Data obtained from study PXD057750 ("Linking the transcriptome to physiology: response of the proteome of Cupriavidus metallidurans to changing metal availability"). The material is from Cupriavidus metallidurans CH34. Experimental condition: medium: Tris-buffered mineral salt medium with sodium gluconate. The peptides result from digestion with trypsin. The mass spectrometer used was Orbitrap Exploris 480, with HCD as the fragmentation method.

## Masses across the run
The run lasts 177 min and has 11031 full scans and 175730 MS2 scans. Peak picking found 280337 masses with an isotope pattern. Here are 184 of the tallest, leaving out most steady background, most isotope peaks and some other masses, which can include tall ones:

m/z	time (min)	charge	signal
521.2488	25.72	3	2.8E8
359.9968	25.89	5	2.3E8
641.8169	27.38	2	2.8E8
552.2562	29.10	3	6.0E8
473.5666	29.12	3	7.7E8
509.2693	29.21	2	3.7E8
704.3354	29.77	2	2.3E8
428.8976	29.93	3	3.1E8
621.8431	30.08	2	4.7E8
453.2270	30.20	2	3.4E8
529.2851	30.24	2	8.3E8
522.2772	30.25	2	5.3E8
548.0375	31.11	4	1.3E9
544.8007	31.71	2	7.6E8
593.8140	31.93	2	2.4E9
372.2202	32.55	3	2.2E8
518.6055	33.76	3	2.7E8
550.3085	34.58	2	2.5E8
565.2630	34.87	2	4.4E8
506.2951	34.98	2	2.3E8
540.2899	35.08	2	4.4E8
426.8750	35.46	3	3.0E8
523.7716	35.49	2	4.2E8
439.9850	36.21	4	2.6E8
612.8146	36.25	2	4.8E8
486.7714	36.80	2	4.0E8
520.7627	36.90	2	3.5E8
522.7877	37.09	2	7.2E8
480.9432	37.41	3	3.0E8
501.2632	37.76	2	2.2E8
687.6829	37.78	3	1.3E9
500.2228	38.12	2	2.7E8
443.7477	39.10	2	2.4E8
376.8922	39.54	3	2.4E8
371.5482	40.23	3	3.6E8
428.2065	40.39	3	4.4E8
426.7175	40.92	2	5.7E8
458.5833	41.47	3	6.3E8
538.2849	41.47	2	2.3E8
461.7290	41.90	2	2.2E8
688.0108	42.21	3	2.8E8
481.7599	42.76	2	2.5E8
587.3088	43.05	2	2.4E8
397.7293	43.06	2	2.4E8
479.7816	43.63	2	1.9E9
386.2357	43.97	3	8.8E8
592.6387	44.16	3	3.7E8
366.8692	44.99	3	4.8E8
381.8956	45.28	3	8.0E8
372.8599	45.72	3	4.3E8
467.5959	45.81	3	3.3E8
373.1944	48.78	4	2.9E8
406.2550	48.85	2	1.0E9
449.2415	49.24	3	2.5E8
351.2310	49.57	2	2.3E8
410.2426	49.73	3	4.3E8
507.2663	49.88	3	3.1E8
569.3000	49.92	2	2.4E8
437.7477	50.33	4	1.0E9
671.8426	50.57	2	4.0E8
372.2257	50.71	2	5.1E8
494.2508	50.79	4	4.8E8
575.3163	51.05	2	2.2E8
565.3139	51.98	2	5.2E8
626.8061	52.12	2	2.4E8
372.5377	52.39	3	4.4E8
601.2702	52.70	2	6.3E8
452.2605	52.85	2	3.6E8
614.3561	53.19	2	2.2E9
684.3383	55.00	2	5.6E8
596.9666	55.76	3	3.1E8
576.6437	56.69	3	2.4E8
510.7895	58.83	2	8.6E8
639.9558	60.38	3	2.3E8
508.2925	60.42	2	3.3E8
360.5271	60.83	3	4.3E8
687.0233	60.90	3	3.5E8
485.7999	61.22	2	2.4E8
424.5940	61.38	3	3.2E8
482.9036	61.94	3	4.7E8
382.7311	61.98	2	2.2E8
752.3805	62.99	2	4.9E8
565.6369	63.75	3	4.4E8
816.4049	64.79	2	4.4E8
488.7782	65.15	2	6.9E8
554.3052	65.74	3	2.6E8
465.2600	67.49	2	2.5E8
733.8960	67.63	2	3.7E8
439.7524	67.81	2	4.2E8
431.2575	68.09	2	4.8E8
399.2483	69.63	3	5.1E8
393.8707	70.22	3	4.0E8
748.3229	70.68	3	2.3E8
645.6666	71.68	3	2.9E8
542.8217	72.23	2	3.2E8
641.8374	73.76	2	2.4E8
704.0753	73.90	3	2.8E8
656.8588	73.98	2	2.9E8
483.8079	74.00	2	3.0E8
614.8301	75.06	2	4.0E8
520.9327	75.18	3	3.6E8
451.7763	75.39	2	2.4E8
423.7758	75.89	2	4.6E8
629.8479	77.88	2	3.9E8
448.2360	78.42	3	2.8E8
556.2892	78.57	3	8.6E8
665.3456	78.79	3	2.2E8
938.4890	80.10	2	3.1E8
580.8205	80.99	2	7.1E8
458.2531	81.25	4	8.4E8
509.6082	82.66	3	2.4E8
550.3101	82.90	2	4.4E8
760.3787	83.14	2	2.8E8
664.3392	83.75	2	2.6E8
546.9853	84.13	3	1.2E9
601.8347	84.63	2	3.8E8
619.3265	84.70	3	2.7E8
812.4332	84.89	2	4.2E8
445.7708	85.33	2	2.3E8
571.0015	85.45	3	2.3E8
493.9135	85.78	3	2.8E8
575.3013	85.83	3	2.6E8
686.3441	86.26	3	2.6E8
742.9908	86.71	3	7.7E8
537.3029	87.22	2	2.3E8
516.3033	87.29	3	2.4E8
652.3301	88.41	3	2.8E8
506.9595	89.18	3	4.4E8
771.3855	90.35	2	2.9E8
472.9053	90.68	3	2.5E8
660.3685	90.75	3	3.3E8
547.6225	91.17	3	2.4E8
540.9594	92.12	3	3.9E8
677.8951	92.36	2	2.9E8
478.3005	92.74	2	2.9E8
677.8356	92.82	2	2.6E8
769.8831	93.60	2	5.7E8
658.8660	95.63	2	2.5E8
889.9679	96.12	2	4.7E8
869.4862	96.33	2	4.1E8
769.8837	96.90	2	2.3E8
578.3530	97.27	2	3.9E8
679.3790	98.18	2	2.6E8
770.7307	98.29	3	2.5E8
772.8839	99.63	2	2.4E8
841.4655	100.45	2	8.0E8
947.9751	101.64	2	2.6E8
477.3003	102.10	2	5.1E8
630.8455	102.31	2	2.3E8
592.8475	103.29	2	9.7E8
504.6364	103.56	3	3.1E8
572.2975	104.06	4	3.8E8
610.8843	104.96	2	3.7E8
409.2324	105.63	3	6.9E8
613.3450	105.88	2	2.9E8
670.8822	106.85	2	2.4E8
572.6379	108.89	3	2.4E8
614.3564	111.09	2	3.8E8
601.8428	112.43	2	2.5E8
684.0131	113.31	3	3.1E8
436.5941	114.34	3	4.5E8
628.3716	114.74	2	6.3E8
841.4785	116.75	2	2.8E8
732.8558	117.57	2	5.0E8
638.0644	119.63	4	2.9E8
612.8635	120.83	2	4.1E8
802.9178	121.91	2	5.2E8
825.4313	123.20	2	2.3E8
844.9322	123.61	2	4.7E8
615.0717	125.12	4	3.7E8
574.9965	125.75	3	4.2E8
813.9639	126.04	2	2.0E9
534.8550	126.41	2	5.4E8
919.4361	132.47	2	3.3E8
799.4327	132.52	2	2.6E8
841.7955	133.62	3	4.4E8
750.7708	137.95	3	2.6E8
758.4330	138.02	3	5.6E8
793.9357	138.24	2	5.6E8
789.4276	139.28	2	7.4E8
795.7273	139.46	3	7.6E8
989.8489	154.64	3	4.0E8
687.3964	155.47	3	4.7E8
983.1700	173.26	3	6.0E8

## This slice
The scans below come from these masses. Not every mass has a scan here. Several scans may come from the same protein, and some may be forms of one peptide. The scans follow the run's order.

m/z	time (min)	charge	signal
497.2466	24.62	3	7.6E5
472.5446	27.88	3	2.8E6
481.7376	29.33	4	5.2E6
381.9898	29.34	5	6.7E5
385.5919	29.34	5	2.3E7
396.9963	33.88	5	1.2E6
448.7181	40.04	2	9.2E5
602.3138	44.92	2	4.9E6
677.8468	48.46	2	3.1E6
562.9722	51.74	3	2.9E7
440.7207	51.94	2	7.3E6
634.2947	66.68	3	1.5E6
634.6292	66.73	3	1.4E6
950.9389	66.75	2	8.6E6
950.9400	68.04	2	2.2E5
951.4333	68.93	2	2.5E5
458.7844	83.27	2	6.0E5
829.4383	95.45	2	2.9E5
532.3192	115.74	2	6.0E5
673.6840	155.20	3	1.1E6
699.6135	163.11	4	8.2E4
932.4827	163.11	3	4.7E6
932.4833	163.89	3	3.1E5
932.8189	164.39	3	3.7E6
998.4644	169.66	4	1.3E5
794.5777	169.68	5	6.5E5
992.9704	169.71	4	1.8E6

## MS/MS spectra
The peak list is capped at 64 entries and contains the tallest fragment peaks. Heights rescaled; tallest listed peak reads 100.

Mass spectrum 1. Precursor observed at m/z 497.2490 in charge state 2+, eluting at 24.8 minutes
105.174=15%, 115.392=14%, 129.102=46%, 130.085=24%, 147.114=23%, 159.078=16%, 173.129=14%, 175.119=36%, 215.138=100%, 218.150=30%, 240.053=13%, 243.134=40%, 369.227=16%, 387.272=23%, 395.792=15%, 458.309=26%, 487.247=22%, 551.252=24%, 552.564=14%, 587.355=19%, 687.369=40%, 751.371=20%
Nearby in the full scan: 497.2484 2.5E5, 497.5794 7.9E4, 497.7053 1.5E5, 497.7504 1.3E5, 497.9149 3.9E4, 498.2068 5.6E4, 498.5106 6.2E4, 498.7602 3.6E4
Call: LETVM[Oxidation]ADAK
Estimated probability: 0.80
Also possible: none in contention
Peak identities:
| m/z | ion |
|---|---|
| 147.114 | y1 |
| 218.150 | y2 |
| 551.252 | y5 |
| 751.371 | y7 |
| 243.134 | b2 |
| 129.102 | y1-H2O |
| 130.085 | y1-NH3 |
| 687.369 | y7-CH4SO |
| 215.138 | a2 |

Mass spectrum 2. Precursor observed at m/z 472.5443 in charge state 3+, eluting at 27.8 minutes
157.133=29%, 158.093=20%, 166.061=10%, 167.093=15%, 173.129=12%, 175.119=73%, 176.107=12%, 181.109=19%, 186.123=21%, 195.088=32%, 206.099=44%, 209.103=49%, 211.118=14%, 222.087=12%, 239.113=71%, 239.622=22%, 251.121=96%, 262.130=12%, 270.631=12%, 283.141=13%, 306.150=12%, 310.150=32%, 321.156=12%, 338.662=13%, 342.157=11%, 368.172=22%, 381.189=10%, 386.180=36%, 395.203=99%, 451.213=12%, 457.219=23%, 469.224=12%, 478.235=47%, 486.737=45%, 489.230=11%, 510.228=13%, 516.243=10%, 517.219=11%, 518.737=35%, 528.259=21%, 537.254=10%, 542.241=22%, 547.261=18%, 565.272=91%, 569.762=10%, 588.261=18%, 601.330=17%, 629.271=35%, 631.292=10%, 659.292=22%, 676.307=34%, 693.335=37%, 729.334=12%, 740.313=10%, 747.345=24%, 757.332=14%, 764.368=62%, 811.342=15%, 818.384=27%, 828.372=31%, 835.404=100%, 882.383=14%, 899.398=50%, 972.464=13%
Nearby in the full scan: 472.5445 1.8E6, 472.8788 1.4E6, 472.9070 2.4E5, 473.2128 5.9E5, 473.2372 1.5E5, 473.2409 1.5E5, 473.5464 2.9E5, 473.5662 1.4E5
Call: MFTHAAQSM[Oxidation]GYR
Estimated probability: 0.99
Also possible: none in contention
Peak identities:
| m/z | ion |
|---|---|
| 175.119 | y1 |
| 395.203 | y3 |
| 542.241 | y4 |
| 629.271 | y5 |
| 757.332 | y6 |
| 828.372 | y7 |
| 899.398 | y8 |
| 518.737 | y9 2+ |
| 517.219 | b4 |
| 588.261 | b5 |
| 659.292 | b6 |
| 158.093 | y1-NH3 |
| 321.156 | y2-NH3 |
| 565.272 | y5-CH4SO |
| 693.335 | y6-CH4SO |
| 740.313 | y6-NH3 |
| 764.368 | y7-CH4SO |
| 811.342 | y7-NH3 |
| 835.404 | y8-CH4SO |
| 882.383 | y8-NH3 |
| 972.464 | y9-CH4SO |
| 486.737 | y9-CH4SO 2+ |
| 510.228 | y9-NH3 2+ |
| 251.121 | a2 |
| 489.230 | a4 |
| 451.213 | prec-CH4SO 3+ |
| 310.150 | internal THA |
| 368.172 | internal FTH-H2O |
| 381.189 | internal THAA |
| 386.180 | internal FTH |
| 457.219 | internal FTHA |

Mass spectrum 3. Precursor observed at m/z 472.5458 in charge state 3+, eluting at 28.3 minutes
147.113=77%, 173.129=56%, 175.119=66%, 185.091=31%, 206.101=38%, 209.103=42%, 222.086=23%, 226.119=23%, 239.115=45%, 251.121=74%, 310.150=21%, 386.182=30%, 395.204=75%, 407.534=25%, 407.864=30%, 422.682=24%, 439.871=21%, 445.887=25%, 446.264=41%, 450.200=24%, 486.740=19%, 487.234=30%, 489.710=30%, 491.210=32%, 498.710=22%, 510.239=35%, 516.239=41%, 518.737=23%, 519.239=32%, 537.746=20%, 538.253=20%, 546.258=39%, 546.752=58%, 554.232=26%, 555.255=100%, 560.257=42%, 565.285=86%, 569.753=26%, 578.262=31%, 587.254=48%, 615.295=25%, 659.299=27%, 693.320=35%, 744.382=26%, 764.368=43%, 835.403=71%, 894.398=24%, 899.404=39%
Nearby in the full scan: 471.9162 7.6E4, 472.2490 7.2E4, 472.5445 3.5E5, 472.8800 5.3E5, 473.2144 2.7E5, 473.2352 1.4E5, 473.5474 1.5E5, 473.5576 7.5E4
The same precursor as scan 2 and at about the same time. The peaks in common include that scan's b6, y1, y3, y8 and y9 2+.
Call: MFTHAAQSM[Oxidation]GYR
Estimated probability: 0.90
Also possible: none in contention
Peak identities:
| m/z | ion |
|---|---|
| 175.119 | y1 |
| 395.204 | y3 |
| 899.404 | y8 |
| 518.737 | y9 2+ |
| 659.299 | b6 |
| 764.368 | y7-CH4SO |
| 835.403 | y8-CH4SO |
| 486.740 | y9-CH4SO 2+ |
| 560.257 | y10-H2O 2+ |
| 251.121 | a2 |
| 310.150 | internal THA |
| 386.182 | internal FTH |

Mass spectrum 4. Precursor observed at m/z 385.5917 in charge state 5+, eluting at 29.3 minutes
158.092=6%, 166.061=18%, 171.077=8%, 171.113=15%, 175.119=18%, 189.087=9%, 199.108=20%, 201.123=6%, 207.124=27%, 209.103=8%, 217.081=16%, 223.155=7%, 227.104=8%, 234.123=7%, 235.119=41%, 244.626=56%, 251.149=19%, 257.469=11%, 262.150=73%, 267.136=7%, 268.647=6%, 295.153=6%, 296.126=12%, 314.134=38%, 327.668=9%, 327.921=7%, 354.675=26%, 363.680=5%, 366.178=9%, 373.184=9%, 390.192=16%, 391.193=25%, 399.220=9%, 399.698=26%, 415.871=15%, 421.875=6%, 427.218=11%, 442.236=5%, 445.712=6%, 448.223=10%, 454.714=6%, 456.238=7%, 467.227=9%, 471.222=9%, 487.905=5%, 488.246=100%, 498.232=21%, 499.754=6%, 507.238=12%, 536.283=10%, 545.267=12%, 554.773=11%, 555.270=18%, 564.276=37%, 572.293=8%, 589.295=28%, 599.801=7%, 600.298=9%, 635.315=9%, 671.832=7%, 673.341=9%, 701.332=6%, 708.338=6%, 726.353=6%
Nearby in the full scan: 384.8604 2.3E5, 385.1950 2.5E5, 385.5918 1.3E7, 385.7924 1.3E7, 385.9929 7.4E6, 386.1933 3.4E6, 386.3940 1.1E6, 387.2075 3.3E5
Call: PTDIHPHLSEAHTPESR
Estimated probability: 0.99
Also possible: none in contention
Peak identities:
| m/z | ion |
|---|---|
| 175.119 | y1 |
| 262.150 | y2 |
| 391.193 | y3 |
| 488.246 | y4 |
| 244.626 | y4 2+ |
| 589.295 | y5 |
| 295.153 | y5 2+ |
| 726.353 | y6 |
| 363.680 | y6 2+ |
| 507.238 | y9 2+ |
| 421.875 | y11 3+ |
| 366.178 | y16 5+ |
| 199.108 | b2 |
| 314.134 | b3 |
| 427.218 | b4 |
| 564.276 | b5 |
| 399.698 | b7 2+ |
| 456.238 | b8 2+ |
| 499.754 | b9 2+ |
| 599.801 | b11 2+ |
| 158.092 | y1-NH3 |
| 373.184 | y3-H2O |
| 471.222 | y4-NH3 |
| 708.338 | y6-H2O |
| 354.675 | y6-H2O 2+ |
| 390.192 | y7-H2O 2+ |
| 454.714 | y8-H2O 2+ |
| 498.232 | y9-H2O 2+ |
| 554.773 | y10-H2O 2+ |
| 671.832 | y12-H2O 2+ |
| 296.126 | b3-H2O |
| 555.270 | b10-H2O 2+ |
| 171.113 | a2 |
| 536.283 | a5 |
| 189.087 | internal TD-CO |
| 201.123 | internal LS |
| 207.124 | internal HP-CO |
| 209.103 | internal AH |
| 217.081 | internal TD |
| 223.155 | internal IH-CO |
| 227.104 | internal PE |
| 235.119 | internal HP |
| 251.149 | internal IH |
| 467.227 | internal TDIH |
| 635.315 | internal PHLSEA |
| 600.298 | b11 2+ isotope |

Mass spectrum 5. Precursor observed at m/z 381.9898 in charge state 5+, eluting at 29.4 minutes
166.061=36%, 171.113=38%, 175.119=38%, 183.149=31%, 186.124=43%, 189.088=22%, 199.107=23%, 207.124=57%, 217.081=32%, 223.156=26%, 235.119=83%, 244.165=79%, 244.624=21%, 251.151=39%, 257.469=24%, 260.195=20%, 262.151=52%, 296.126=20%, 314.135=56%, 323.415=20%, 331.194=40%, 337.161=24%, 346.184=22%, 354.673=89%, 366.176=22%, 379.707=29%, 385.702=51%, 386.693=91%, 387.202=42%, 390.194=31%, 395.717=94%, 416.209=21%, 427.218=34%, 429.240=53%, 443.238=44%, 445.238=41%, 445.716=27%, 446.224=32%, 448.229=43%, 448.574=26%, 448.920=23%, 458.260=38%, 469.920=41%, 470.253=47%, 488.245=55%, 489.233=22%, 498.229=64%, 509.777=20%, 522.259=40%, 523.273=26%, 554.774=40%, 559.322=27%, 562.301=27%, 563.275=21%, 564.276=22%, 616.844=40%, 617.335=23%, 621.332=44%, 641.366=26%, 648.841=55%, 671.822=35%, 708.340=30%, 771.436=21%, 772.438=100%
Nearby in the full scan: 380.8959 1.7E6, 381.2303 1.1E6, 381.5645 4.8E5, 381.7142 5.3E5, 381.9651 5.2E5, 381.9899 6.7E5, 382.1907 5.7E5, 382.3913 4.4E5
Relative to scan 4, this peptide measures about 18.01 Da lighter. Shared peaks include that scan's b2, b3, b4, b5, y1, y2, y4 and y4 2+. Shifted by that mass, divided by the ion's charge: scan 4's y6 to 708.340, y6 2+ to 354.673, y9 2+ to 498.229.
Call: PTDIHPHLSEAHT[Dehydrated]PESR
Estimated probability: 0.85
Also possible: none in contention
Peak identities:
| m/z | ion |
|---|---|
| 175.119 | y1 |
| 262.151 | y2 |
| 488.245 | y4 |
| 244.624 | y4 2+ |
| 708.340 | y6 |
| 354.673 | y6 2+ |
| 390.194 | y7 2+ |
| 498.229 | y9 2+ |
| 554.774 | y10 2+ |
| 671.822 | y12 2+ |
| 199.107 | b2 |
| 314.135 | b3 |
| 427.218 | b4 |
| 564.276 | b5 |
| 445.716 | y8-H2O 2+ |
| 489.233 | y9-H2O 2+ |
| 296.126 | b3-H2O |
| 171.113 | a2 |
| 366.176 | internal DIH |

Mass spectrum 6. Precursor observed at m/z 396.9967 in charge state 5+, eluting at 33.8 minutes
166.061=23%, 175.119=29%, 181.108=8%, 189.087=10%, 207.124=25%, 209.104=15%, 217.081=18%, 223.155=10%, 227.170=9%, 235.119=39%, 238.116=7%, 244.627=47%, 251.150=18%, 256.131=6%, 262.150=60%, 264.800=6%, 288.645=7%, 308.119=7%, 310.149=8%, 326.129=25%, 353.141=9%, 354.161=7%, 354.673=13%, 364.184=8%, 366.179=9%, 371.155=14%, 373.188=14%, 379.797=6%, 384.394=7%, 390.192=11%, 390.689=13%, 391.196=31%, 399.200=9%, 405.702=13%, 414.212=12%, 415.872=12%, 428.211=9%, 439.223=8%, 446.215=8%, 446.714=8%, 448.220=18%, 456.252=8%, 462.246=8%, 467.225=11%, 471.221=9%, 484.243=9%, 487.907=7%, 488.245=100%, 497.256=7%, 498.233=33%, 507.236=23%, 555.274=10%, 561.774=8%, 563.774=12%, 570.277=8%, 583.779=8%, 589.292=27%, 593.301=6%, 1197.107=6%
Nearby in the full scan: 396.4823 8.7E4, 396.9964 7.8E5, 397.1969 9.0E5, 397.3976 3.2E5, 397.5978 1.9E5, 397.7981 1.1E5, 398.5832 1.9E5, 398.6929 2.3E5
Against scan 4, the neutral mass is about 57.02 Da heavier. Shared peaks include scan 4's y1, y2, y3, y4, y4 2+, y5, y9 2+ and y16 5+. Shifted by that mass, divided by the ion's charge: scan 4's b2 to 256.131, b3 to 371.155, b4 to 484.243, b7 2+ to 428.211.
Call: [Carbamidomethyl]-PTDIHPHLSEAHTPESR
Estimated probability: 0.75
Also possible: none in contention
Peak identities:
| m/z | ion |
|---|---|
| 175.119 | y1 |
| 262.150 | y2 |
| 391.196 | y3 |
| 488.245 | y4 |
| 244.627 | y4 2+ |
| 589.292 | y5 |
| 399.200 | y7 2+ |
| 507.236 | y9 2+ |
| 563.774 | y10 2+ |
| 366.179 | y16 5+ |
| 256.131 | b2 |
| 371.155 | b3 |
| 484.243 | b4 |
| 428.211 | b7 2+ |
| 373.188 | y3-H2O |
| 471.221 | y4-NH3 |
| 354.673 | y6-H2O 2+ |
| 390.192 | y7-H2O 2+ |
| 390.689 | y7-NH3 2+ |
| 498.233 | y9-H2O 2+ |
| 555.274 | y10-NH3 2+ |
| 238.116 | b2-H2O |
| 353.141 | b3-H2O |
| 583.779 | b10-H2O 2+ |
| 181.108 | internal AH-CO |
| 189.087 | internal TD-CO |
| 207.124 | internal HP-CO |
| 209.104 | internal AH |
| 217.081 | internal TD |
| 223.155 | internal IH-CO |
| 235.119 | internal HP |
| 251.150 | internal IH |
| 310.149 | internal AHT |
| 467.225 | internal TDIH |

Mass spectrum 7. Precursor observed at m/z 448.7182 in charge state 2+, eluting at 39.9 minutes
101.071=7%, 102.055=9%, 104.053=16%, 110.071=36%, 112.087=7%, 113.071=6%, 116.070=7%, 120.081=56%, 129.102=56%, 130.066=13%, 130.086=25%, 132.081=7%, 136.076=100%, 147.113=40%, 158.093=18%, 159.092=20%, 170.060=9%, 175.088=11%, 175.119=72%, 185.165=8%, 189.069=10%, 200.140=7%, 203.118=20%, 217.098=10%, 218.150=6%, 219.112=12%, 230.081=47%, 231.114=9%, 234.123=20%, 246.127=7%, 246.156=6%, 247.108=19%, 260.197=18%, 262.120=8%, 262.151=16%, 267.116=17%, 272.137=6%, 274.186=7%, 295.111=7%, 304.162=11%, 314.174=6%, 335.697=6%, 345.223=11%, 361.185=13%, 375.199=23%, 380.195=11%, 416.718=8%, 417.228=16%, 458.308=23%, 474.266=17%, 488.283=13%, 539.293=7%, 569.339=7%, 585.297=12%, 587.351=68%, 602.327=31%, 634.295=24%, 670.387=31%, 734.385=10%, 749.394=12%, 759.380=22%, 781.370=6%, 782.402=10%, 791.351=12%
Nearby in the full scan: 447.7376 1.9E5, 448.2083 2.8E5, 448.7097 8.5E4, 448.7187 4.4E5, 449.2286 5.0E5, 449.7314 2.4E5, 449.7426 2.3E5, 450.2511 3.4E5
Call: M[Oxidation]FNIAER
Estimated probability: 0.99
Also possible: none in contention
Peak identities:
| m/z | ion |
|---|---|
| 175.119 | y1 |
| 304.162 | y2 |
| 375.199 | y3 |
| 488.283 | y4 |
| 602.327 | y5 |
| 749.394 | y6 |
| 295.111 | b2 |
| 158.093 | y1-NH3 |
| 585.297 | y5-NH3 |
| 231.114 | b2-CH4SO |
| 267.116 | a2 |
| 416.718 | prec-CH4SO 2+ |
| 314.174 | internal IAE |
| 102.055 | imm(E) |
| 104.053 | imm(M) |
| 112.087 | imm(R-NH3) |
| 120.081 | imm(F) |

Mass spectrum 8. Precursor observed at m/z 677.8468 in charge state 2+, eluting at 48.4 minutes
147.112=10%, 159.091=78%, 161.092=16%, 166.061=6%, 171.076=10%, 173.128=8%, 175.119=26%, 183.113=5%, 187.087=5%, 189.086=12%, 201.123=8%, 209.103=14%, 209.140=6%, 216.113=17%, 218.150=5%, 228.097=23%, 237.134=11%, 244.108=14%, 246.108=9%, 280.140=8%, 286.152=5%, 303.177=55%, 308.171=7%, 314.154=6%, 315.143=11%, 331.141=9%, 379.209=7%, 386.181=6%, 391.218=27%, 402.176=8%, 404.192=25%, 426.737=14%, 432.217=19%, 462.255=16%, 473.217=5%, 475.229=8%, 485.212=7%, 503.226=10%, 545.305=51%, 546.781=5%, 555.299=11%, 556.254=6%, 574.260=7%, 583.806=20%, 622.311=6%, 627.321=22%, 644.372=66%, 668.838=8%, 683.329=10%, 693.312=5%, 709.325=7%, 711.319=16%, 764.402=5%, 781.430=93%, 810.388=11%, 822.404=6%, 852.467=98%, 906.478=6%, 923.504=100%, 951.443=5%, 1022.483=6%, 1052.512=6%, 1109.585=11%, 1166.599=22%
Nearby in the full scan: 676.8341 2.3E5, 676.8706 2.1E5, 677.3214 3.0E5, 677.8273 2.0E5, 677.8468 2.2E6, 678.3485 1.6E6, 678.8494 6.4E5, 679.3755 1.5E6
Call: TSGWAAHVIEQR
Estimated probability: 0.99
Also possible: none in contention
Peak identities:
| m/z | ion |
|---|---|
| 175.119 | y1 |
| 303.177 | y2 |
| 432.217 | y3 |
| 545.305 | y4 |
| 644.372 | y5 |
| 781.430 | y6 |
| 391.218 | y6 2+ |
| 852.467 | y7 |
| 426.737 | y7 2+ |
| 923.504 | y8 |
| 462.255 | y8 2+ |
| 1109.585 | y9 |
| 555.299 | y9 2+ |
| 1166.599 | y10 |
| 583.806 | y10 2+ |
| 627.321 | y11 2+ |
| 189.086 | b2 |
| 246.108 | b3 |
| 503.226 | b5 |
| 574.260 | b6 |
| 711.319 | b7 |
| 810.388 | b8 |
| 1052.512 | b10 |
| 286.152 | y2-NH3 |
| 764.402 | y6-NH3 |
| 906.478 | y8-NH3 |
| 546.781 | y9-NH3 2+ |
| 171.076 | b2-H2O |
| 228.097 | b3-H2O |
| 485.212 | b5-H2O |
| 556.254 | b6-H2O |
| 693.312 | b7-H2O |
| 161.092 | a2 |
| 475.229 | a5 |
| 683.329 | a7 |
| 668.838 | prec-H2O 2+ |
| 209.103 | internal AH |
| 209.140 | internal HV-CO |
| 216.113 | internal GW-CO |
| 237.134 | internal HV |
| 244.108 | internal GW |
| 280.140 | internal AAH |
| 308.171 | internal AHV |
| 315.143 | internal GWA |
| 331.141 | internal SGW |
| 379.209 | internal AAHV |
| 386.181 | internal GWAA |
| 402.176 | internal SGWA |
| 159.091 | imm(W) |

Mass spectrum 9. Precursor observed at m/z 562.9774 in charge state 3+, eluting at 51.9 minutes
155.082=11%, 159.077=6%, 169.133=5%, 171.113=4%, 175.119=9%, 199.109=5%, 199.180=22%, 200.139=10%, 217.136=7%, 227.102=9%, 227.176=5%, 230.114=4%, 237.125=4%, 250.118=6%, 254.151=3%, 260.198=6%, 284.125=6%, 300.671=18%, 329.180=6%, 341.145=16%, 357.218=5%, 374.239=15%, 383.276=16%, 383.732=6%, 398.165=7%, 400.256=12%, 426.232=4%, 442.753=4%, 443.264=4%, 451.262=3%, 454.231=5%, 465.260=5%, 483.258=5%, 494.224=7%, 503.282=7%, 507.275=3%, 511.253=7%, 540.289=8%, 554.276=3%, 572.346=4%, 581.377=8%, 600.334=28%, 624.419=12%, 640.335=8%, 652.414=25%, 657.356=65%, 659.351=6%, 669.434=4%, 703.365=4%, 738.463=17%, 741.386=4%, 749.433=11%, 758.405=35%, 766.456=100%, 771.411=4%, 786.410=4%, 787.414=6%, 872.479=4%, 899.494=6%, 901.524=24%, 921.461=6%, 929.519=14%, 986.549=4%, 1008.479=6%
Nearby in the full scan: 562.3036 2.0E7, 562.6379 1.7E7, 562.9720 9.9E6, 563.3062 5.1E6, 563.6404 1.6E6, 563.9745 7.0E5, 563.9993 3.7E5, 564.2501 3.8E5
Call: IIRPTANYTGPENLK
Estimated probability: 0.99
Also possible: none in contention
Peak identities:
| m/z | ion |
|---|---|
| 260.198 | y2 |
| 374.239 | y3 |
| 503.282 | y4 |
| 600.334 | y5 |
| 300.671 | y5 2+ |
| 657.356 | y6 |
| 329.180 | y6 2+ |
| 758.405 | y7 |
| 921.461 | y8 |
| 787.414 | y14 2+ |
| 227.176 | b2 |
| 383.276 | b3 |
| 581.377 | b5 |
| 652.414 | b6 |
| 766.456 | b7 |
| 383.732 | b7 2+ |
| 929.519 | b8 |
| 465.260 | b8 2+ |
| 640.335 | y6-NH3 |
| 749.433 | b7-NH3 |
| 507.275 | b9-NH3 2+ |
| 199.180 | a2 |
| 624.419 | a6 |
| 738.463 | a7 |
| 901.524 | a8 |
| 155.082 | internal GP |
| 159.077 | internal TG |
| 171.113 | internal PT-CO |
| 199.109 | internal PT |
| 227.102 | internal PE |
| 284.125 | internal GPE |
| 341.145 | internal PEN |
| 398.165 | internal GPEN |
| 454.231 | internal PENL |

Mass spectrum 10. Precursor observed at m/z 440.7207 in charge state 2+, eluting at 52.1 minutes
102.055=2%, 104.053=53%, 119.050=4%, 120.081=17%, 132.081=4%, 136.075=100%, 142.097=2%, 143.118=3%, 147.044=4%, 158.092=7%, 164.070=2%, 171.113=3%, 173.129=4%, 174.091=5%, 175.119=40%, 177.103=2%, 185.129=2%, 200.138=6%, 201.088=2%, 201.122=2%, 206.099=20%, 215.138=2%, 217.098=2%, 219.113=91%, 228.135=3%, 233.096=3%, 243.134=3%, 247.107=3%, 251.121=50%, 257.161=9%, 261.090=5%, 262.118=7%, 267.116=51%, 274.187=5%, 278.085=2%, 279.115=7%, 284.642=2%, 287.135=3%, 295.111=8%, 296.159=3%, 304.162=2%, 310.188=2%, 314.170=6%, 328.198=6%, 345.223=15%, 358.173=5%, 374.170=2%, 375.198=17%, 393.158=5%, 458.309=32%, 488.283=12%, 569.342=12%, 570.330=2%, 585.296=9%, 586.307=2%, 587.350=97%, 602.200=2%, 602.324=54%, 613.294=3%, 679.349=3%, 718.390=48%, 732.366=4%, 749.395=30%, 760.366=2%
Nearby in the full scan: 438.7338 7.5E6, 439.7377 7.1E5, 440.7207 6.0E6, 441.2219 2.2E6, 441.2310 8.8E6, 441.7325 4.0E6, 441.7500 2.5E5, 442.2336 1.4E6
Relative to scan 7, this peptide measures about 16.00 Da lighter. The peaks in common include that scan's y1, y2, y3, y4, y5 and y6. Moved by the same mass: that scan's b2 to 279.115.
Call: MFNIAER
Estimated probability: 0.99
Also possible: none in contention
Peak identities:
| m/z | ion |
|---|---|
| 175.119 | y1 |
| 304.162 | y2 |
| 375.198 | y3 |
| 488.283 | y4 |
| 602.324 | y5 |
| 749.395 | y6 |
| 279.115 | b2 |
| 393.158 | b3 |
| 158.092 | y1-NH3 |
| 287.135 | y2-NH3 |
| 358.173 | y3-NH3 |
| 585.296 | y5-NH3 |
| 732.366 | y6-NH3 |
| 251.121 | a2 |
| 296.159 | internal IAE-H2O |
| 314.170 | internal IAE |
| 102.055 | imm(E) |
| 104.053 | imm(M) |
| 120.081 | imm(F) |

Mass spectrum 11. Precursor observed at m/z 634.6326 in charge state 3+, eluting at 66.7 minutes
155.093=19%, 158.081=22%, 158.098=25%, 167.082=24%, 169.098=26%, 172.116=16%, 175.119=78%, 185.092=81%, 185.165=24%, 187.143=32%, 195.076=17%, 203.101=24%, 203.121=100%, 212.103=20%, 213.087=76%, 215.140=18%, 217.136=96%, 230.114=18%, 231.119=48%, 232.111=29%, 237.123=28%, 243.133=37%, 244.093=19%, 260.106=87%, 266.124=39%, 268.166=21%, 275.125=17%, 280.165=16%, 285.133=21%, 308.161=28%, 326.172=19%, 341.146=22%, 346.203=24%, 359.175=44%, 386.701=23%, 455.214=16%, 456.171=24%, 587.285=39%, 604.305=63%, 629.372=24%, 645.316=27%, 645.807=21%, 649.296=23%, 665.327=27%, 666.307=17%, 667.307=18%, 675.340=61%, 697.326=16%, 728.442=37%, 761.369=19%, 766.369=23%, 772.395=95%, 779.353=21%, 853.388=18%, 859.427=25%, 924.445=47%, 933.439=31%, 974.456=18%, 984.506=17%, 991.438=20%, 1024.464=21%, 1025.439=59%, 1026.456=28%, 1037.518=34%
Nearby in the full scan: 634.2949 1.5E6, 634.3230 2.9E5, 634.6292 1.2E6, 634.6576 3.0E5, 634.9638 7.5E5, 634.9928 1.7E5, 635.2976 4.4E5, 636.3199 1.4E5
Call: VC[Carbamidomethyl]VLDPDQDSPAGSVADR picked at isotope +1
Estimated probability: 0.99
Also possible: none in contention
Peak identities:
| m/z | ion |
|---|---|
| 175.119 | y1 |
| 604.305 | y6 |
| 675.340 | y7 |
| 772.395 | y8 |
| 386.701 | y8 2+ |
| 859.427 | y9 |
| 974.456 | y10 |
| 260.106 | b2 |
| 359.175 | b3 |
| 587.285 | b5 |
| 232.111 | a2 |
| 326.172 | internal LDP |
| 341.146 | internal PDQ |
| 456.171 | internal DPDQ |

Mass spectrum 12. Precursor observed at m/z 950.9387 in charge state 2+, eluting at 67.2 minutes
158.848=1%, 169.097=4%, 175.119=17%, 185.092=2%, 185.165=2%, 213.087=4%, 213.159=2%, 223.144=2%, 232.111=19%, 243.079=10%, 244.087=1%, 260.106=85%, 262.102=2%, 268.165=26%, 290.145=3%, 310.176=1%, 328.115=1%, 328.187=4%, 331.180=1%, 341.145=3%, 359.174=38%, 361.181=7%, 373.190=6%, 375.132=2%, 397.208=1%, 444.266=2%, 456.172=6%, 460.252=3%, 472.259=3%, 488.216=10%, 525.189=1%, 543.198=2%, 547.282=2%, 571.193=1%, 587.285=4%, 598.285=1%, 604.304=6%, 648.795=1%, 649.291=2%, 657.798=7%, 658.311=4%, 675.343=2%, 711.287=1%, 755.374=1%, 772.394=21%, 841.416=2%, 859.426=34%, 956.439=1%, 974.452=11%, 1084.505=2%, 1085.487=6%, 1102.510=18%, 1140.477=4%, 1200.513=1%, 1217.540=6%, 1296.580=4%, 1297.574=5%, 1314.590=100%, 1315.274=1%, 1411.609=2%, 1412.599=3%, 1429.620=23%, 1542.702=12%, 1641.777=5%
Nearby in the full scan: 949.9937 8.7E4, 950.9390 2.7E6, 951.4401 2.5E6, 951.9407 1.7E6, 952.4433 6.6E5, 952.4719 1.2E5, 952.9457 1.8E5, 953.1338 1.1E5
Call: VC[Carbamidomethyl]VLDPDQDSPAGSVADR
Estimated probability: 0.99
Also possible: none in contention
Peak identities:
| m/z | ion |
|---|---|
| 175.119 | y1 |
| 290.145 | y2 |
| 361.181 | y3 |
| 460.252 | y4 |
| 547.282 | y5 |
| 604.304 | y6 |
| 675.343 | y7 |
| 772.394 | y8 |
| 859.426 | y9 |
| 974.452 | y10 |
| 1102.510 | y11 |
| 1217.540 | y12 |
| 1314.590 | y13 |
| 657.798 | y13 2+ |
| 1429.620 | y14 |
| 1542.702 | y15 |
| 1641.777 | y16 |
| 260.106 | b2 |
| 359.174 | b3 |
| 472.259 | b4 |
| 587.285 | b5 |
| 1297.574 | b12 |
| 658.311 | y7-NH3 |
| 755.374 | y8-NH3 |
| 841.416 | y9-H2O |
| 956.439 | y10-H2O |
| 1084.505 | y11-H2O |
| 1085.487 | y11-NH3 |
| 1200.513 | y12-NH3 |
| 1296.580 | y13-H2O |
| 648.795 | y13-H2O 2+ |
| 649.291 | y13-NH3 2+ |
| 1411.609 | y14-H2O |
| 1412.599 | y14-NH3 |
| 232.111 | a2 |
| 331.180 | a3 |
| 444.266 | a4 |
| 169.097 | internal PA |
| 185.092 | internal SP |
| 185.165 | internal VL-CO |
| 213.087 | internal DP |
| 213.159 | internal VL |
| 328.115 | internal DPD |
| 328.187 | internal VLD |
| 341.145 | internal PDQ |
| 373.190 | internal C[Carbamidomethyl]VL |
| 456.172 | internal DPDQ |
| 488.216 | internal C[Carbamidomethyl]VLD |

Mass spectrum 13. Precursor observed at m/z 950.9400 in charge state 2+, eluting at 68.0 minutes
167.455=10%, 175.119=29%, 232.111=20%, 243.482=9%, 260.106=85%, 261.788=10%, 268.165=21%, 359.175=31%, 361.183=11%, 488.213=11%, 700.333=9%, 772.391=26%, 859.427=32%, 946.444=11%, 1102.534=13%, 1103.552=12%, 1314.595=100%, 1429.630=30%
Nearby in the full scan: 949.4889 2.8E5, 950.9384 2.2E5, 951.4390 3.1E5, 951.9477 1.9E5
The same precursor as scan 12. Shared peaks include scan 12's b2, b3, y1, y3, y8, y9, y13 and y14.
Call: VC[Carbamidomethyl]VLDPDQDSPAGSVADR
Estimated probability: 0.90
Also possible: none in contention
Peak identities:
| m/z | ion |
|---|---|
| 175.119 | y1 |
| 361.183 | y3 |
| 772.391 | y8 |
| 859.427 | y9 |
| 1314.595 | y13 |
| 1429.630 | y14 |
| 260.106 | b2 |
| 359.175 | b3 |
| 232.111 | a2 |

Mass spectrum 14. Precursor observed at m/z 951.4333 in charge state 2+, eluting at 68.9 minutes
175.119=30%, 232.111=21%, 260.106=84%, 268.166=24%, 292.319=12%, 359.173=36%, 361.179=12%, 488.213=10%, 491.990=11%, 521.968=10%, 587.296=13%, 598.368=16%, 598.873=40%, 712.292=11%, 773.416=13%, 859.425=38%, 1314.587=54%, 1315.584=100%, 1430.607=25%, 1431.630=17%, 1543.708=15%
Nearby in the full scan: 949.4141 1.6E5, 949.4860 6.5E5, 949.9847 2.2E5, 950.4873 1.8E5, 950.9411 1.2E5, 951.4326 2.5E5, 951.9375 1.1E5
Against scan 13, this peptide measures about 0.99 Da heavier. Shared peaks include that scan's b2, b3, y1, y3 and y9. Moved by the same mass: that scan's y13 to 1315.584, y14 to 1430.607.
Call: VC[Carbamidomethyl]VLDPDQ[Deamidated]DSPAGSVADR
Estimated probability: 0.80
Also possible: none in contention
Peak identities:
| m/z | ion |
|---|---|
| 175.119 | y1 |
| 361.179 | y3 |
| 859.425 | y9 |
| 1315.584 | y13 |
| 1430.607 | y14 |
| 1543.708 | y15 |
| 260.106 | b2 |
| 359.173 | b3 |
| 587.296 | b5 |
| 232.111 | a2 |

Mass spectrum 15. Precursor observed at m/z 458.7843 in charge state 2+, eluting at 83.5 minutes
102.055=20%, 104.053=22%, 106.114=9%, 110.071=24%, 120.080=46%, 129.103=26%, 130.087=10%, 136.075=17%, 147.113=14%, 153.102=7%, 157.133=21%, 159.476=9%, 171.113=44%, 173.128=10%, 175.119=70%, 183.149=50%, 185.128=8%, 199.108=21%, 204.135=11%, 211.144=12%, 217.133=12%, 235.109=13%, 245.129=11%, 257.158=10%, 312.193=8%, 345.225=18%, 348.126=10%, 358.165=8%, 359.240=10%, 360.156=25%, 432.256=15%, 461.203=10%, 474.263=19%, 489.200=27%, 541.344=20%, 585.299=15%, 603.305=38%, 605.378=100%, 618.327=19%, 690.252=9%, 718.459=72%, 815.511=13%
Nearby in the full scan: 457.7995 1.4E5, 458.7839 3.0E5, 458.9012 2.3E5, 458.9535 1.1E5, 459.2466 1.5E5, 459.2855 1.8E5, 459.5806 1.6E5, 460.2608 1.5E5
Call: TPLFVIAR
Estimated probability: 0.98
Also possible: none in contention
Peak identities:
| m/z | ion |
|---|---|
| 175.119 | y1 |
| 359.240 | y3 |
| 605.378 | y5 |
| 718.459 | y6 |
| 815.511 | y7 |
| 199.108 | b2 |
| 312.193 | b3 |
| 171.113 | a2 |
| 157.133 | internal IA-CO |
| 183.149 | internal PL-CO |
| 185.128 | internal IA |
| 211.144 | internal PL |
| 120.080 | imm(F) |

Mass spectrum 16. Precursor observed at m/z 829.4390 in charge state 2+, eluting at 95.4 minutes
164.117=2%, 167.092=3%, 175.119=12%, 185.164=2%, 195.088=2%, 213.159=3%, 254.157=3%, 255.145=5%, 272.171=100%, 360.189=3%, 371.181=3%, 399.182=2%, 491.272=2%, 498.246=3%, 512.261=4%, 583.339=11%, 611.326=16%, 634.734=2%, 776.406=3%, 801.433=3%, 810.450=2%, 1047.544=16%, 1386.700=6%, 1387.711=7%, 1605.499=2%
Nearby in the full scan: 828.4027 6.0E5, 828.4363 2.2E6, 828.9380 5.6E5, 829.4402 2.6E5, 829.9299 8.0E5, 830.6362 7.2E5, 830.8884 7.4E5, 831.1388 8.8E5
Call: VIGFGHPVYTISDPR
Estimated probability: 0.85
Also possible: none in contention
Peak identities:
| m/z | ion |
|---|---|
| 175.119 | y1 |
| 272.171 | y2 |
| 1047.544 | y9 |
| 213.159 | b2 |
| 611.326 | b6 |
| 1386.700 | b13 |
| 255.145 | y2-NH3 |
| 185.164 | a2 |
| 167.092 | internal GH-CO |
| 195.088 | internal GH |
| 360.189 | internal PVY |
| 1387.711 | b13 isotope |

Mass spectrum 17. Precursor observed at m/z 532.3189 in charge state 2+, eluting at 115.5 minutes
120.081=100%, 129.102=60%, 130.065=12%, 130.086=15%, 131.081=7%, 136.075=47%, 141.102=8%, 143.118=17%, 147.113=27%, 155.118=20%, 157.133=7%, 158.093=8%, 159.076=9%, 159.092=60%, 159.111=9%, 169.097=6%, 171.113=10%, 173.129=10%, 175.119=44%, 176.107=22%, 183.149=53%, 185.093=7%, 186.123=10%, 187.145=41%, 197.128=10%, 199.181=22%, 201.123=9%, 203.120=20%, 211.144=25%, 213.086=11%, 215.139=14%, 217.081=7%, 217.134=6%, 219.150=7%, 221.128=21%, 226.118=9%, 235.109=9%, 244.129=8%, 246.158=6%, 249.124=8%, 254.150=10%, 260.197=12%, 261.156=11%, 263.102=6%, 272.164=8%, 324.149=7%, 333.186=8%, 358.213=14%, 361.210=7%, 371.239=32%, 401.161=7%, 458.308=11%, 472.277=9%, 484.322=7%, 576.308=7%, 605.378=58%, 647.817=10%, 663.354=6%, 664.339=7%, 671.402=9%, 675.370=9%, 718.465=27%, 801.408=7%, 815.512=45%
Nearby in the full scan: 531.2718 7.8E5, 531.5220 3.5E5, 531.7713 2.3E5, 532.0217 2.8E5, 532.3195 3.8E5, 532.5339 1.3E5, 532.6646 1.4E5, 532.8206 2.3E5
Compared with scan 15, the neutral mass is about 147.07 Da heavier. Shared peaks include scan 15's y1, y5, y6 and y7.
Call: FTPLFVIAR
Estimated probability: 0.99
Also possible: none in contention
Peak identities:
| m/z | ion |
|---|---|
| 175.119 | y1 |
| 246.158 | y2 |
| 458.308 | y4 |
| 605.378 | y5 |
| 718.465 | y6 |
| 815.512 | y7 |
| 249.124 | b2 |
| 158.093 | y1-NH3 |
| 221.128 | a2 |
| 358.213 | internal PLF |
| 120.081 | imm(F) |

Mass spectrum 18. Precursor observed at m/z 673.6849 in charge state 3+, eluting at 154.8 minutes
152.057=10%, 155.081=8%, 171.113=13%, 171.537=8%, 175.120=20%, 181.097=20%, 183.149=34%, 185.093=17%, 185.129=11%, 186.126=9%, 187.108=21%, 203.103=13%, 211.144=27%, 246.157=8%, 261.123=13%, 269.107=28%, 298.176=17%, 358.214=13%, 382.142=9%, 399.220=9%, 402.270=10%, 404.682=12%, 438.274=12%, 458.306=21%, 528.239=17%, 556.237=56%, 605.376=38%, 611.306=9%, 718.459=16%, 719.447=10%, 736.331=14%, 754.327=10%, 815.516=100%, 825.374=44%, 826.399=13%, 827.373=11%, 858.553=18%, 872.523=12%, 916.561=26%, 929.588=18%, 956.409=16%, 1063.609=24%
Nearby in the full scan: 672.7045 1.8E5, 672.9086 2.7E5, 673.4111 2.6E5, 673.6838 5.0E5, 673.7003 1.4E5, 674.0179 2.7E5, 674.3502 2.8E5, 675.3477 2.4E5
Compared with scan 17, the neutral mass is about 955.41 Da heavier. The peaks in common include scan 17's y1, y2, y4, y5, y6 and y7.
Call: HMMGVPTAMFTPLFVIAR
Estimated probability: 0.99
Also possible: none in contention
Peak identities:
| m/z | ion |
|---|---|
| 175.120 | y1 |
| 246.157 | y2 |
| 458.306 | y4 |
| 605.376 | y5 |
| 718.459 | y6 |
| 815.516 | y7 |
| 916.561 | y8 |
| 1063.609 | y9 |
| 269.107 | b2 |
| 556.237 | b5 |
| 754.327 | b7 |
| 825.374 | b8 |
| 956.409 | b9 |
| 382.142 | b3-H2O |
| 736.331 | b7-H2O |
| 528.239 | a5 |
| 183.149 | internal PL-CO |
| 185.129 | internal IA |
| 211.144 | internal PL |
| 298.176 | internal VPT |
| 358.214 | internal PLF |

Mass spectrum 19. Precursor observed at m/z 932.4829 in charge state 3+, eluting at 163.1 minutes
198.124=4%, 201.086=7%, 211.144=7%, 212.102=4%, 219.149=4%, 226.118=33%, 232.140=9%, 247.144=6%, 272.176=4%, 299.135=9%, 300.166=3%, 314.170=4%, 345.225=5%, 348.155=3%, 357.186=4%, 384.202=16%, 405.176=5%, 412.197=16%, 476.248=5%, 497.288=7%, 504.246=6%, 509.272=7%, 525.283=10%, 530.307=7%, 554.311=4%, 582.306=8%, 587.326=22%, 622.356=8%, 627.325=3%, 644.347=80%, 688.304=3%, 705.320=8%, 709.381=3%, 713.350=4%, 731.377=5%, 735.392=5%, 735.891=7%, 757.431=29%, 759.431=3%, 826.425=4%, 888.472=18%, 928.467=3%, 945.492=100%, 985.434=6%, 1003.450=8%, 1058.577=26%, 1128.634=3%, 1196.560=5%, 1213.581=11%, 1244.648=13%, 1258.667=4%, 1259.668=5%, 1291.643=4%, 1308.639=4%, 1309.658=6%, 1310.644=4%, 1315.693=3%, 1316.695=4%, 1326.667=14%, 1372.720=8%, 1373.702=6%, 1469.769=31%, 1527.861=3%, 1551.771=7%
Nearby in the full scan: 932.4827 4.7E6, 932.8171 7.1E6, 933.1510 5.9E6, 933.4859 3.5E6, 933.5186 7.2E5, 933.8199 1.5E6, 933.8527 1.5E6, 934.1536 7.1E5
Call: AEFGVNSPNSPILPGAWLGMLGGGQLGR
Estimated probability: 0.99
Also possible: none in contention
Peak identities:
| m/z | ion |
|---|---|
| 232.140 | y2 |
| 345.225 | y3 |
| 530.307 | y5 |
| 587.326 | y6 |
| 644.347 | y7 |
| 757.431 | y8 |
| 888.472 | y9 |
| 945.492 | y10 |
| 1058.577 | y11 |
| 1244.648 | y12 |
| 1315.693 | y13 |
| 1372.720 | y14 |
| 1469.769 | y15 |
| 735.392 | y15 2+ |
| 201.086 | b2 |
| 348.155 | b3 |
| 405.176 | b4 |
| 504.246 | b5 |
| 705.320 | b7 |
| 1003.450 | b10 |
| 1213.581 | b12 |
| 1326.667 | b13 |
| 1551.771 | b16 |
| 627.325 | y7-NH3 |
| 928.467 | y10-NH3 |
| 985.434 | b10-H2O |
| 1196.560 | b12-NH3 |
| 476.248 | a5 |
| 211.144 | internal PI |
| 212.102 | internal PN |
| 226.118 | internal PGA |
| 299.135 | internal NSP |
| 412.197 | internal PGAW |
| 509.272 | internal PNSPI |
| 525.283 | internal PGAWL |
| 582.306 | internal PGAWLG |
| 622.356 | internal PNSPIL |
| 735.891 | y15 2+ isotope |
| 1316.695 | y13 isotope |

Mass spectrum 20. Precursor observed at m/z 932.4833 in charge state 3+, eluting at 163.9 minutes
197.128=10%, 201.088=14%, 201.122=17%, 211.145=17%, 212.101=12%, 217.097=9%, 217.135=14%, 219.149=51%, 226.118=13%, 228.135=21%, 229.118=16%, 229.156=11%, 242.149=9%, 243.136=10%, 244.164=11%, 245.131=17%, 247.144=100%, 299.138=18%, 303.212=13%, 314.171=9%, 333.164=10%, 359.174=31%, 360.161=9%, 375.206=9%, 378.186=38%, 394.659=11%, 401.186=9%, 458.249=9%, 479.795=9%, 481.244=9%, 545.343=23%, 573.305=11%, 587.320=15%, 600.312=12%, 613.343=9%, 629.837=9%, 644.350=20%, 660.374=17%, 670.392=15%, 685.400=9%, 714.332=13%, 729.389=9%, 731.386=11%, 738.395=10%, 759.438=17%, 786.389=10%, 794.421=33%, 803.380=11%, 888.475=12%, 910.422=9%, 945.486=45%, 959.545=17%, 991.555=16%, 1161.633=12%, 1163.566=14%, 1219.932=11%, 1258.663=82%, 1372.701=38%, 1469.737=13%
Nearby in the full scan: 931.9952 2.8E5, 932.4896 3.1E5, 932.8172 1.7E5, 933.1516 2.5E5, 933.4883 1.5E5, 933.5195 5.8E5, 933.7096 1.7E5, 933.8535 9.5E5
The same precursor as scan 19. Shared peaks include that scan's b2, y6, y7, y9, y10 and y14.
Call: AEFGVNSPNSPILPGAWLGMLGGGQLGR
Estimated probability: 0.60
Also possible: none in contention
Peak identities:
| m/z | ion |
|---|---|
| 587.320 | y6 |
| 644.350 | y7 |
| 888.475 | y9 |
| 945.486 | y10 |
| 1372.701 | y14 |
| 201.088 | b2 |

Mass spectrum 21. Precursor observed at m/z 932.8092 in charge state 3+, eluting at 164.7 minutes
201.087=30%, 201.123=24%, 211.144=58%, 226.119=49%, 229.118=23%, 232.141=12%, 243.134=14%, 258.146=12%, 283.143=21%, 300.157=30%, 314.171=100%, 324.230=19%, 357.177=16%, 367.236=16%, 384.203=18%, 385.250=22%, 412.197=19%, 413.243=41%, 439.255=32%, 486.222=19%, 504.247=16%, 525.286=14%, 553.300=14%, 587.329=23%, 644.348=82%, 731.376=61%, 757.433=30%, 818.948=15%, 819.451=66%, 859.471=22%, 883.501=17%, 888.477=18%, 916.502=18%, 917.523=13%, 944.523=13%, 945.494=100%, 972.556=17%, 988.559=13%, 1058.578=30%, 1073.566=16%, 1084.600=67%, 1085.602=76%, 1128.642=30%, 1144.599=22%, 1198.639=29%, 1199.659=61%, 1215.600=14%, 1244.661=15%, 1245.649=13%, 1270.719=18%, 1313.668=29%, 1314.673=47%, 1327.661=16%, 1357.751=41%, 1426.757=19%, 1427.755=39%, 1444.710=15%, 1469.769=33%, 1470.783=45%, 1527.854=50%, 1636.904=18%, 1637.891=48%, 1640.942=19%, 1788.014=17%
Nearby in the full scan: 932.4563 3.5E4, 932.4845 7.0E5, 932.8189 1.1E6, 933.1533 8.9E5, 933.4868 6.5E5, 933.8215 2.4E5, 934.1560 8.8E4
Call: AEFGVNSPN[Deamidated]SPILPGAWLGMLGGGQLGR
Estimated probability: 0.45
Also possible: AEFGVN[Deamidated]SPNSPILPGAWLGMLGGGQLGR (prob. 0.40)
Same sequence; the site is what is uncertain.
Peak identities for the first candidate:
| m/z | ion |
|---|---|
| 232.141 | y2 |
| 587.329 | y6 |
| 644.348 | y7 |
| 757.433 | y8 |
| 888.477 | y9 |
| 945.494 | y10 |
| 1058.578 | y11 |
| 1244.661 | y12 |
| 1469.769 | y15 |
| 201.087 | b2 |
| 504.247 | b5 |
| 1327.661 | b13 |
| 226.119 | internal PGA |
| 324.230 | internal PIL |
| 412.197 | internal PGAW |
| 525.286 | internal PGAWL |
| 1470.783 | y15 isotope |

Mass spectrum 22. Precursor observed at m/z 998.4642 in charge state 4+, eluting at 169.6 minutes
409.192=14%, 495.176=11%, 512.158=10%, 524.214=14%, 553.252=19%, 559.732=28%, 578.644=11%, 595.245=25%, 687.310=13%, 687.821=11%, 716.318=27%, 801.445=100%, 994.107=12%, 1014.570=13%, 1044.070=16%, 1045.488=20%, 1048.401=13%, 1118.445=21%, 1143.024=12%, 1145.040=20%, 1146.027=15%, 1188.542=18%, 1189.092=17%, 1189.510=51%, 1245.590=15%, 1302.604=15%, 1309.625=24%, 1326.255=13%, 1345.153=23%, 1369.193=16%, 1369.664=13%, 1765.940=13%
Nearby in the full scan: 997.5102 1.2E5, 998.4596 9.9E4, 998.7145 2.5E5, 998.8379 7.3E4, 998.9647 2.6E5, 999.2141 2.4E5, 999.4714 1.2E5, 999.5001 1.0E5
Call: HIC[Carbamidomethyl]AAYTDDAALAELSSLC[Carbamidomethyl]EAVSTEFENVPSISLER + a sodium ion in place of a proton (+21.982 Da) (site open)
Estimated probability: 0.40
Also possible: none in contention
Peak identities:
| m/z | ion |
|---|---|
| 801.445 | y7 |
| 1014.570 | y9 |
| 1145.040 | y20 2+ |
| 1188.542 | y21 2+ |
| 1309.625 | y23 2+ |
| 1345.153 | y24 2+ |
| 553.252 | b5 |
| 716.318 | b6 |
| 409.192 | b7 2+ |
| 524.214 | b9 2+ |
| 1118.445 | b10 |
| 559.732 | b10 2+ |
| 1189.510 | b11 |
| 595.245 | b11 2+ |
| 1302.604 | b12 |
| 687.310 | b13 2+ |
| 495.176 | internal YTDD |

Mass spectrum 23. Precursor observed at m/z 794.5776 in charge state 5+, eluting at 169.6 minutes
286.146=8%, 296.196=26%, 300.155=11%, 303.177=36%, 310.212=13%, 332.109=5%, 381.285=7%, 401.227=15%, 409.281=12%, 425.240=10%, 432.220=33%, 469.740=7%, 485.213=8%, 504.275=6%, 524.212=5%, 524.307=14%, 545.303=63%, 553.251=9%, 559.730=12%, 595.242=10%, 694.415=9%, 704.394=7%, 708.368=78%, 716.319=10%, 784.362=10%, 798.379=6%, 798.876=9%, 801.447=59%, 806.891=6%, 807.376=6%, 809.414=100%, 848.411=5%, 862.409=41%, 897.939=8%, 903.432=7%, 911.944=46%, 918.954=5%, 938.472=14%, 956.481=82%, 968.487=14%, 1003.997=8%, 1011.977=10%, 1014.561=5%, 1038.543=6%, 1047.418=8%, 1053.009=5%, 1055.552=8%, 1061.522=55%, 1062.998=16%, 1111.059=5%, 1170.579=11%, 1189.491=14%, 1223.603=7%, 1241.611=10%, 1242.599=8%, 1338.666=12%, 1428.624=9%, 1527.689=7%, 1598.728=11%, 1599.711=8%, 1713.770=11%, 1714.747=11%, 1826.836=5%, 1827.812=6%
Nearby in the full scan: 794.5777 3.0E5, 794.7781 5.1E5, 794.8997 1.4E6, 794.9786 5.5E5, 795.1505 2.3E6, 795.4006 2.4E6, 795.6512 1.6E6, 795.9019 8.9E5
Call: HIC[Carbamidomethyl]AAYTDDAALAELSSLC[Carbamidomethyl]EAVSTEFENVPSISLER
Estimated probability: 0.90
Also possible: none in contention
Peak identities:
| m/z | ion |
|---|---|
| 504.275 | y4 |
| 704.394 | y6 |
| 801.447 | y7 |
| 401.227 | y7 2+ |
| 1014.561 | y9 |
| 553.251 | b5 |
| 716.319 | b6 |
| 1047.418 | b9 |
| 524.212 | b9 2+ |
| 559.730 | b10 2+ |
| 1189.491 | b11 |
| 595.242 | b11 2+ |
| 286.146 | y2-H2O |

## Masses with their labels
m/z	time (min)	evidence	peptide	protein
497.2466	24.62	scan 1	LETVM[Oxidation]ADAK (uncertain)	prpC, if the peptide is right
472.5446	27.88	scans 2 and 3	MFTHAAQSM[Oxidation]GYR	purK
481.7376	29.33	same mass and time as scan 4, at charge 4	PTDIHPHLSEAHTPESR	purK
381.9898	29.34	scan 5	PTDIHPHLSEAHT[Dehydrated]PESR	purK
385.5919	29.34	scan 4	PTDIHPHLSEAHTPESR	purK
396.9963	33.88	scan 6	[Carbamidomethyl]-PTDIHPHLSEAHTPESR (uncertain)	purK, if the peptide is right
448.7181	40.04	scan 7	M[Oxidation]FNIAER	prpC
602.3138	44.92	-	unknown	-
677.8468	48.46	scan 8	TSGWAAHVIEQR	prpC
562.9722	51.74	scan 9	IIRPTANYTGPENLK	prpC
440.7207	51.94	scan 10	MFNIAER	prpC
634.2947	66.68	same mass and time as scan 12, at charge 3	VC[Carbamidomethyl]VLDPDQDSPAGSVADR	purK
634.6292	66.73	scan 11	VC[Carbamidomethyl]VLDPDQDSPAGSVADR picked at isotope +1	purK
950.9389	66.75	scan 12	VC[Carbamidomethyl]VLDPDQDSPAGSVADR	purK
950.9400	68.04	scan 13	VC[Carbamidomethyl]VLDPDQDSPAGSVADR	purK
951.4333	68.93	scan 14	VC[Carbamidomethyl]VLDPDQ[Deamidated]DSPAGSVADR (uncertain)	purK, if the peptide is right
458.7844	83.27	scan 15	TPLFVIAR	prpC
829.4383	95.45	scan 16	VIGFGHPVYTISDPR	prpC
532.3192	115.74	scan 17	FTPLFVIAR	prpC
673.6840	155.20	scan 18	HMMGVPTAMFTPLFVIAR	prpC
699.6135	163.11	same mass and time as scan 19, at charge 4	AEFGVNSPNSPILPGAWLGMLGGGQLGR	purK
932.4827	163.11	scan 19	AEFGVNSPNSPILPGAWLGMLGGGQLGR	purK
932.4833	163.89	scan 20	AEFGVNSPNSPILPGAWLGMLGGGQLGR (uncertain)	purK, if the peptide is right
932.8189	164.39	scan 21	AEFGVNSPN[Deamidated]SPILPGAWLGMLGGGQLGR (site uncertain)	purK
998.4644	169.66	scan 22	HIC[Carbamidomethyl]AAYTDDAALAELSSLC[Carbamidomethyl]EAVSTEFENVPSISLER plus a sodium ion in place of a proton (+21.982 Da), site not determined (only a guess)	purK, if the peptide is right
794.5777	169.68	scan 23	HIC[Carbamidomethyl]AAYTDDAALAELSSLC[Carbamidomethyl]EAVSTEFENVPSISLER	purK
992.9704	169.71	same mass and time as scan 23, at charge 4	HIC[Carbamidomethyl]AAYTDDAALAELSSLC[Carbamidomethyl]EAVSTEFENVPSISLER	purK

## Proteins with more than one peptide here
- Scans 2, 3, 4, 5, 11, 12, 13, 19, 21 and 23: 5 peptides of N5-carboxyaminoimidazole ribonucleotide synthase (purK, Q1LR34). These scans cover residues 2-112 of its 414 residues. Scans 6, 14, 20 and 22 may belong here too.
- Scans 7, 8, 9, 10, 15, 16, 17 and 18: 7 peptides of Citrate synthase (prpC, Q1LN07). These scans cover residues 265-279, 299-305, 329-358 and 363-377 of its 385 residues. Scan 1 may belong here too.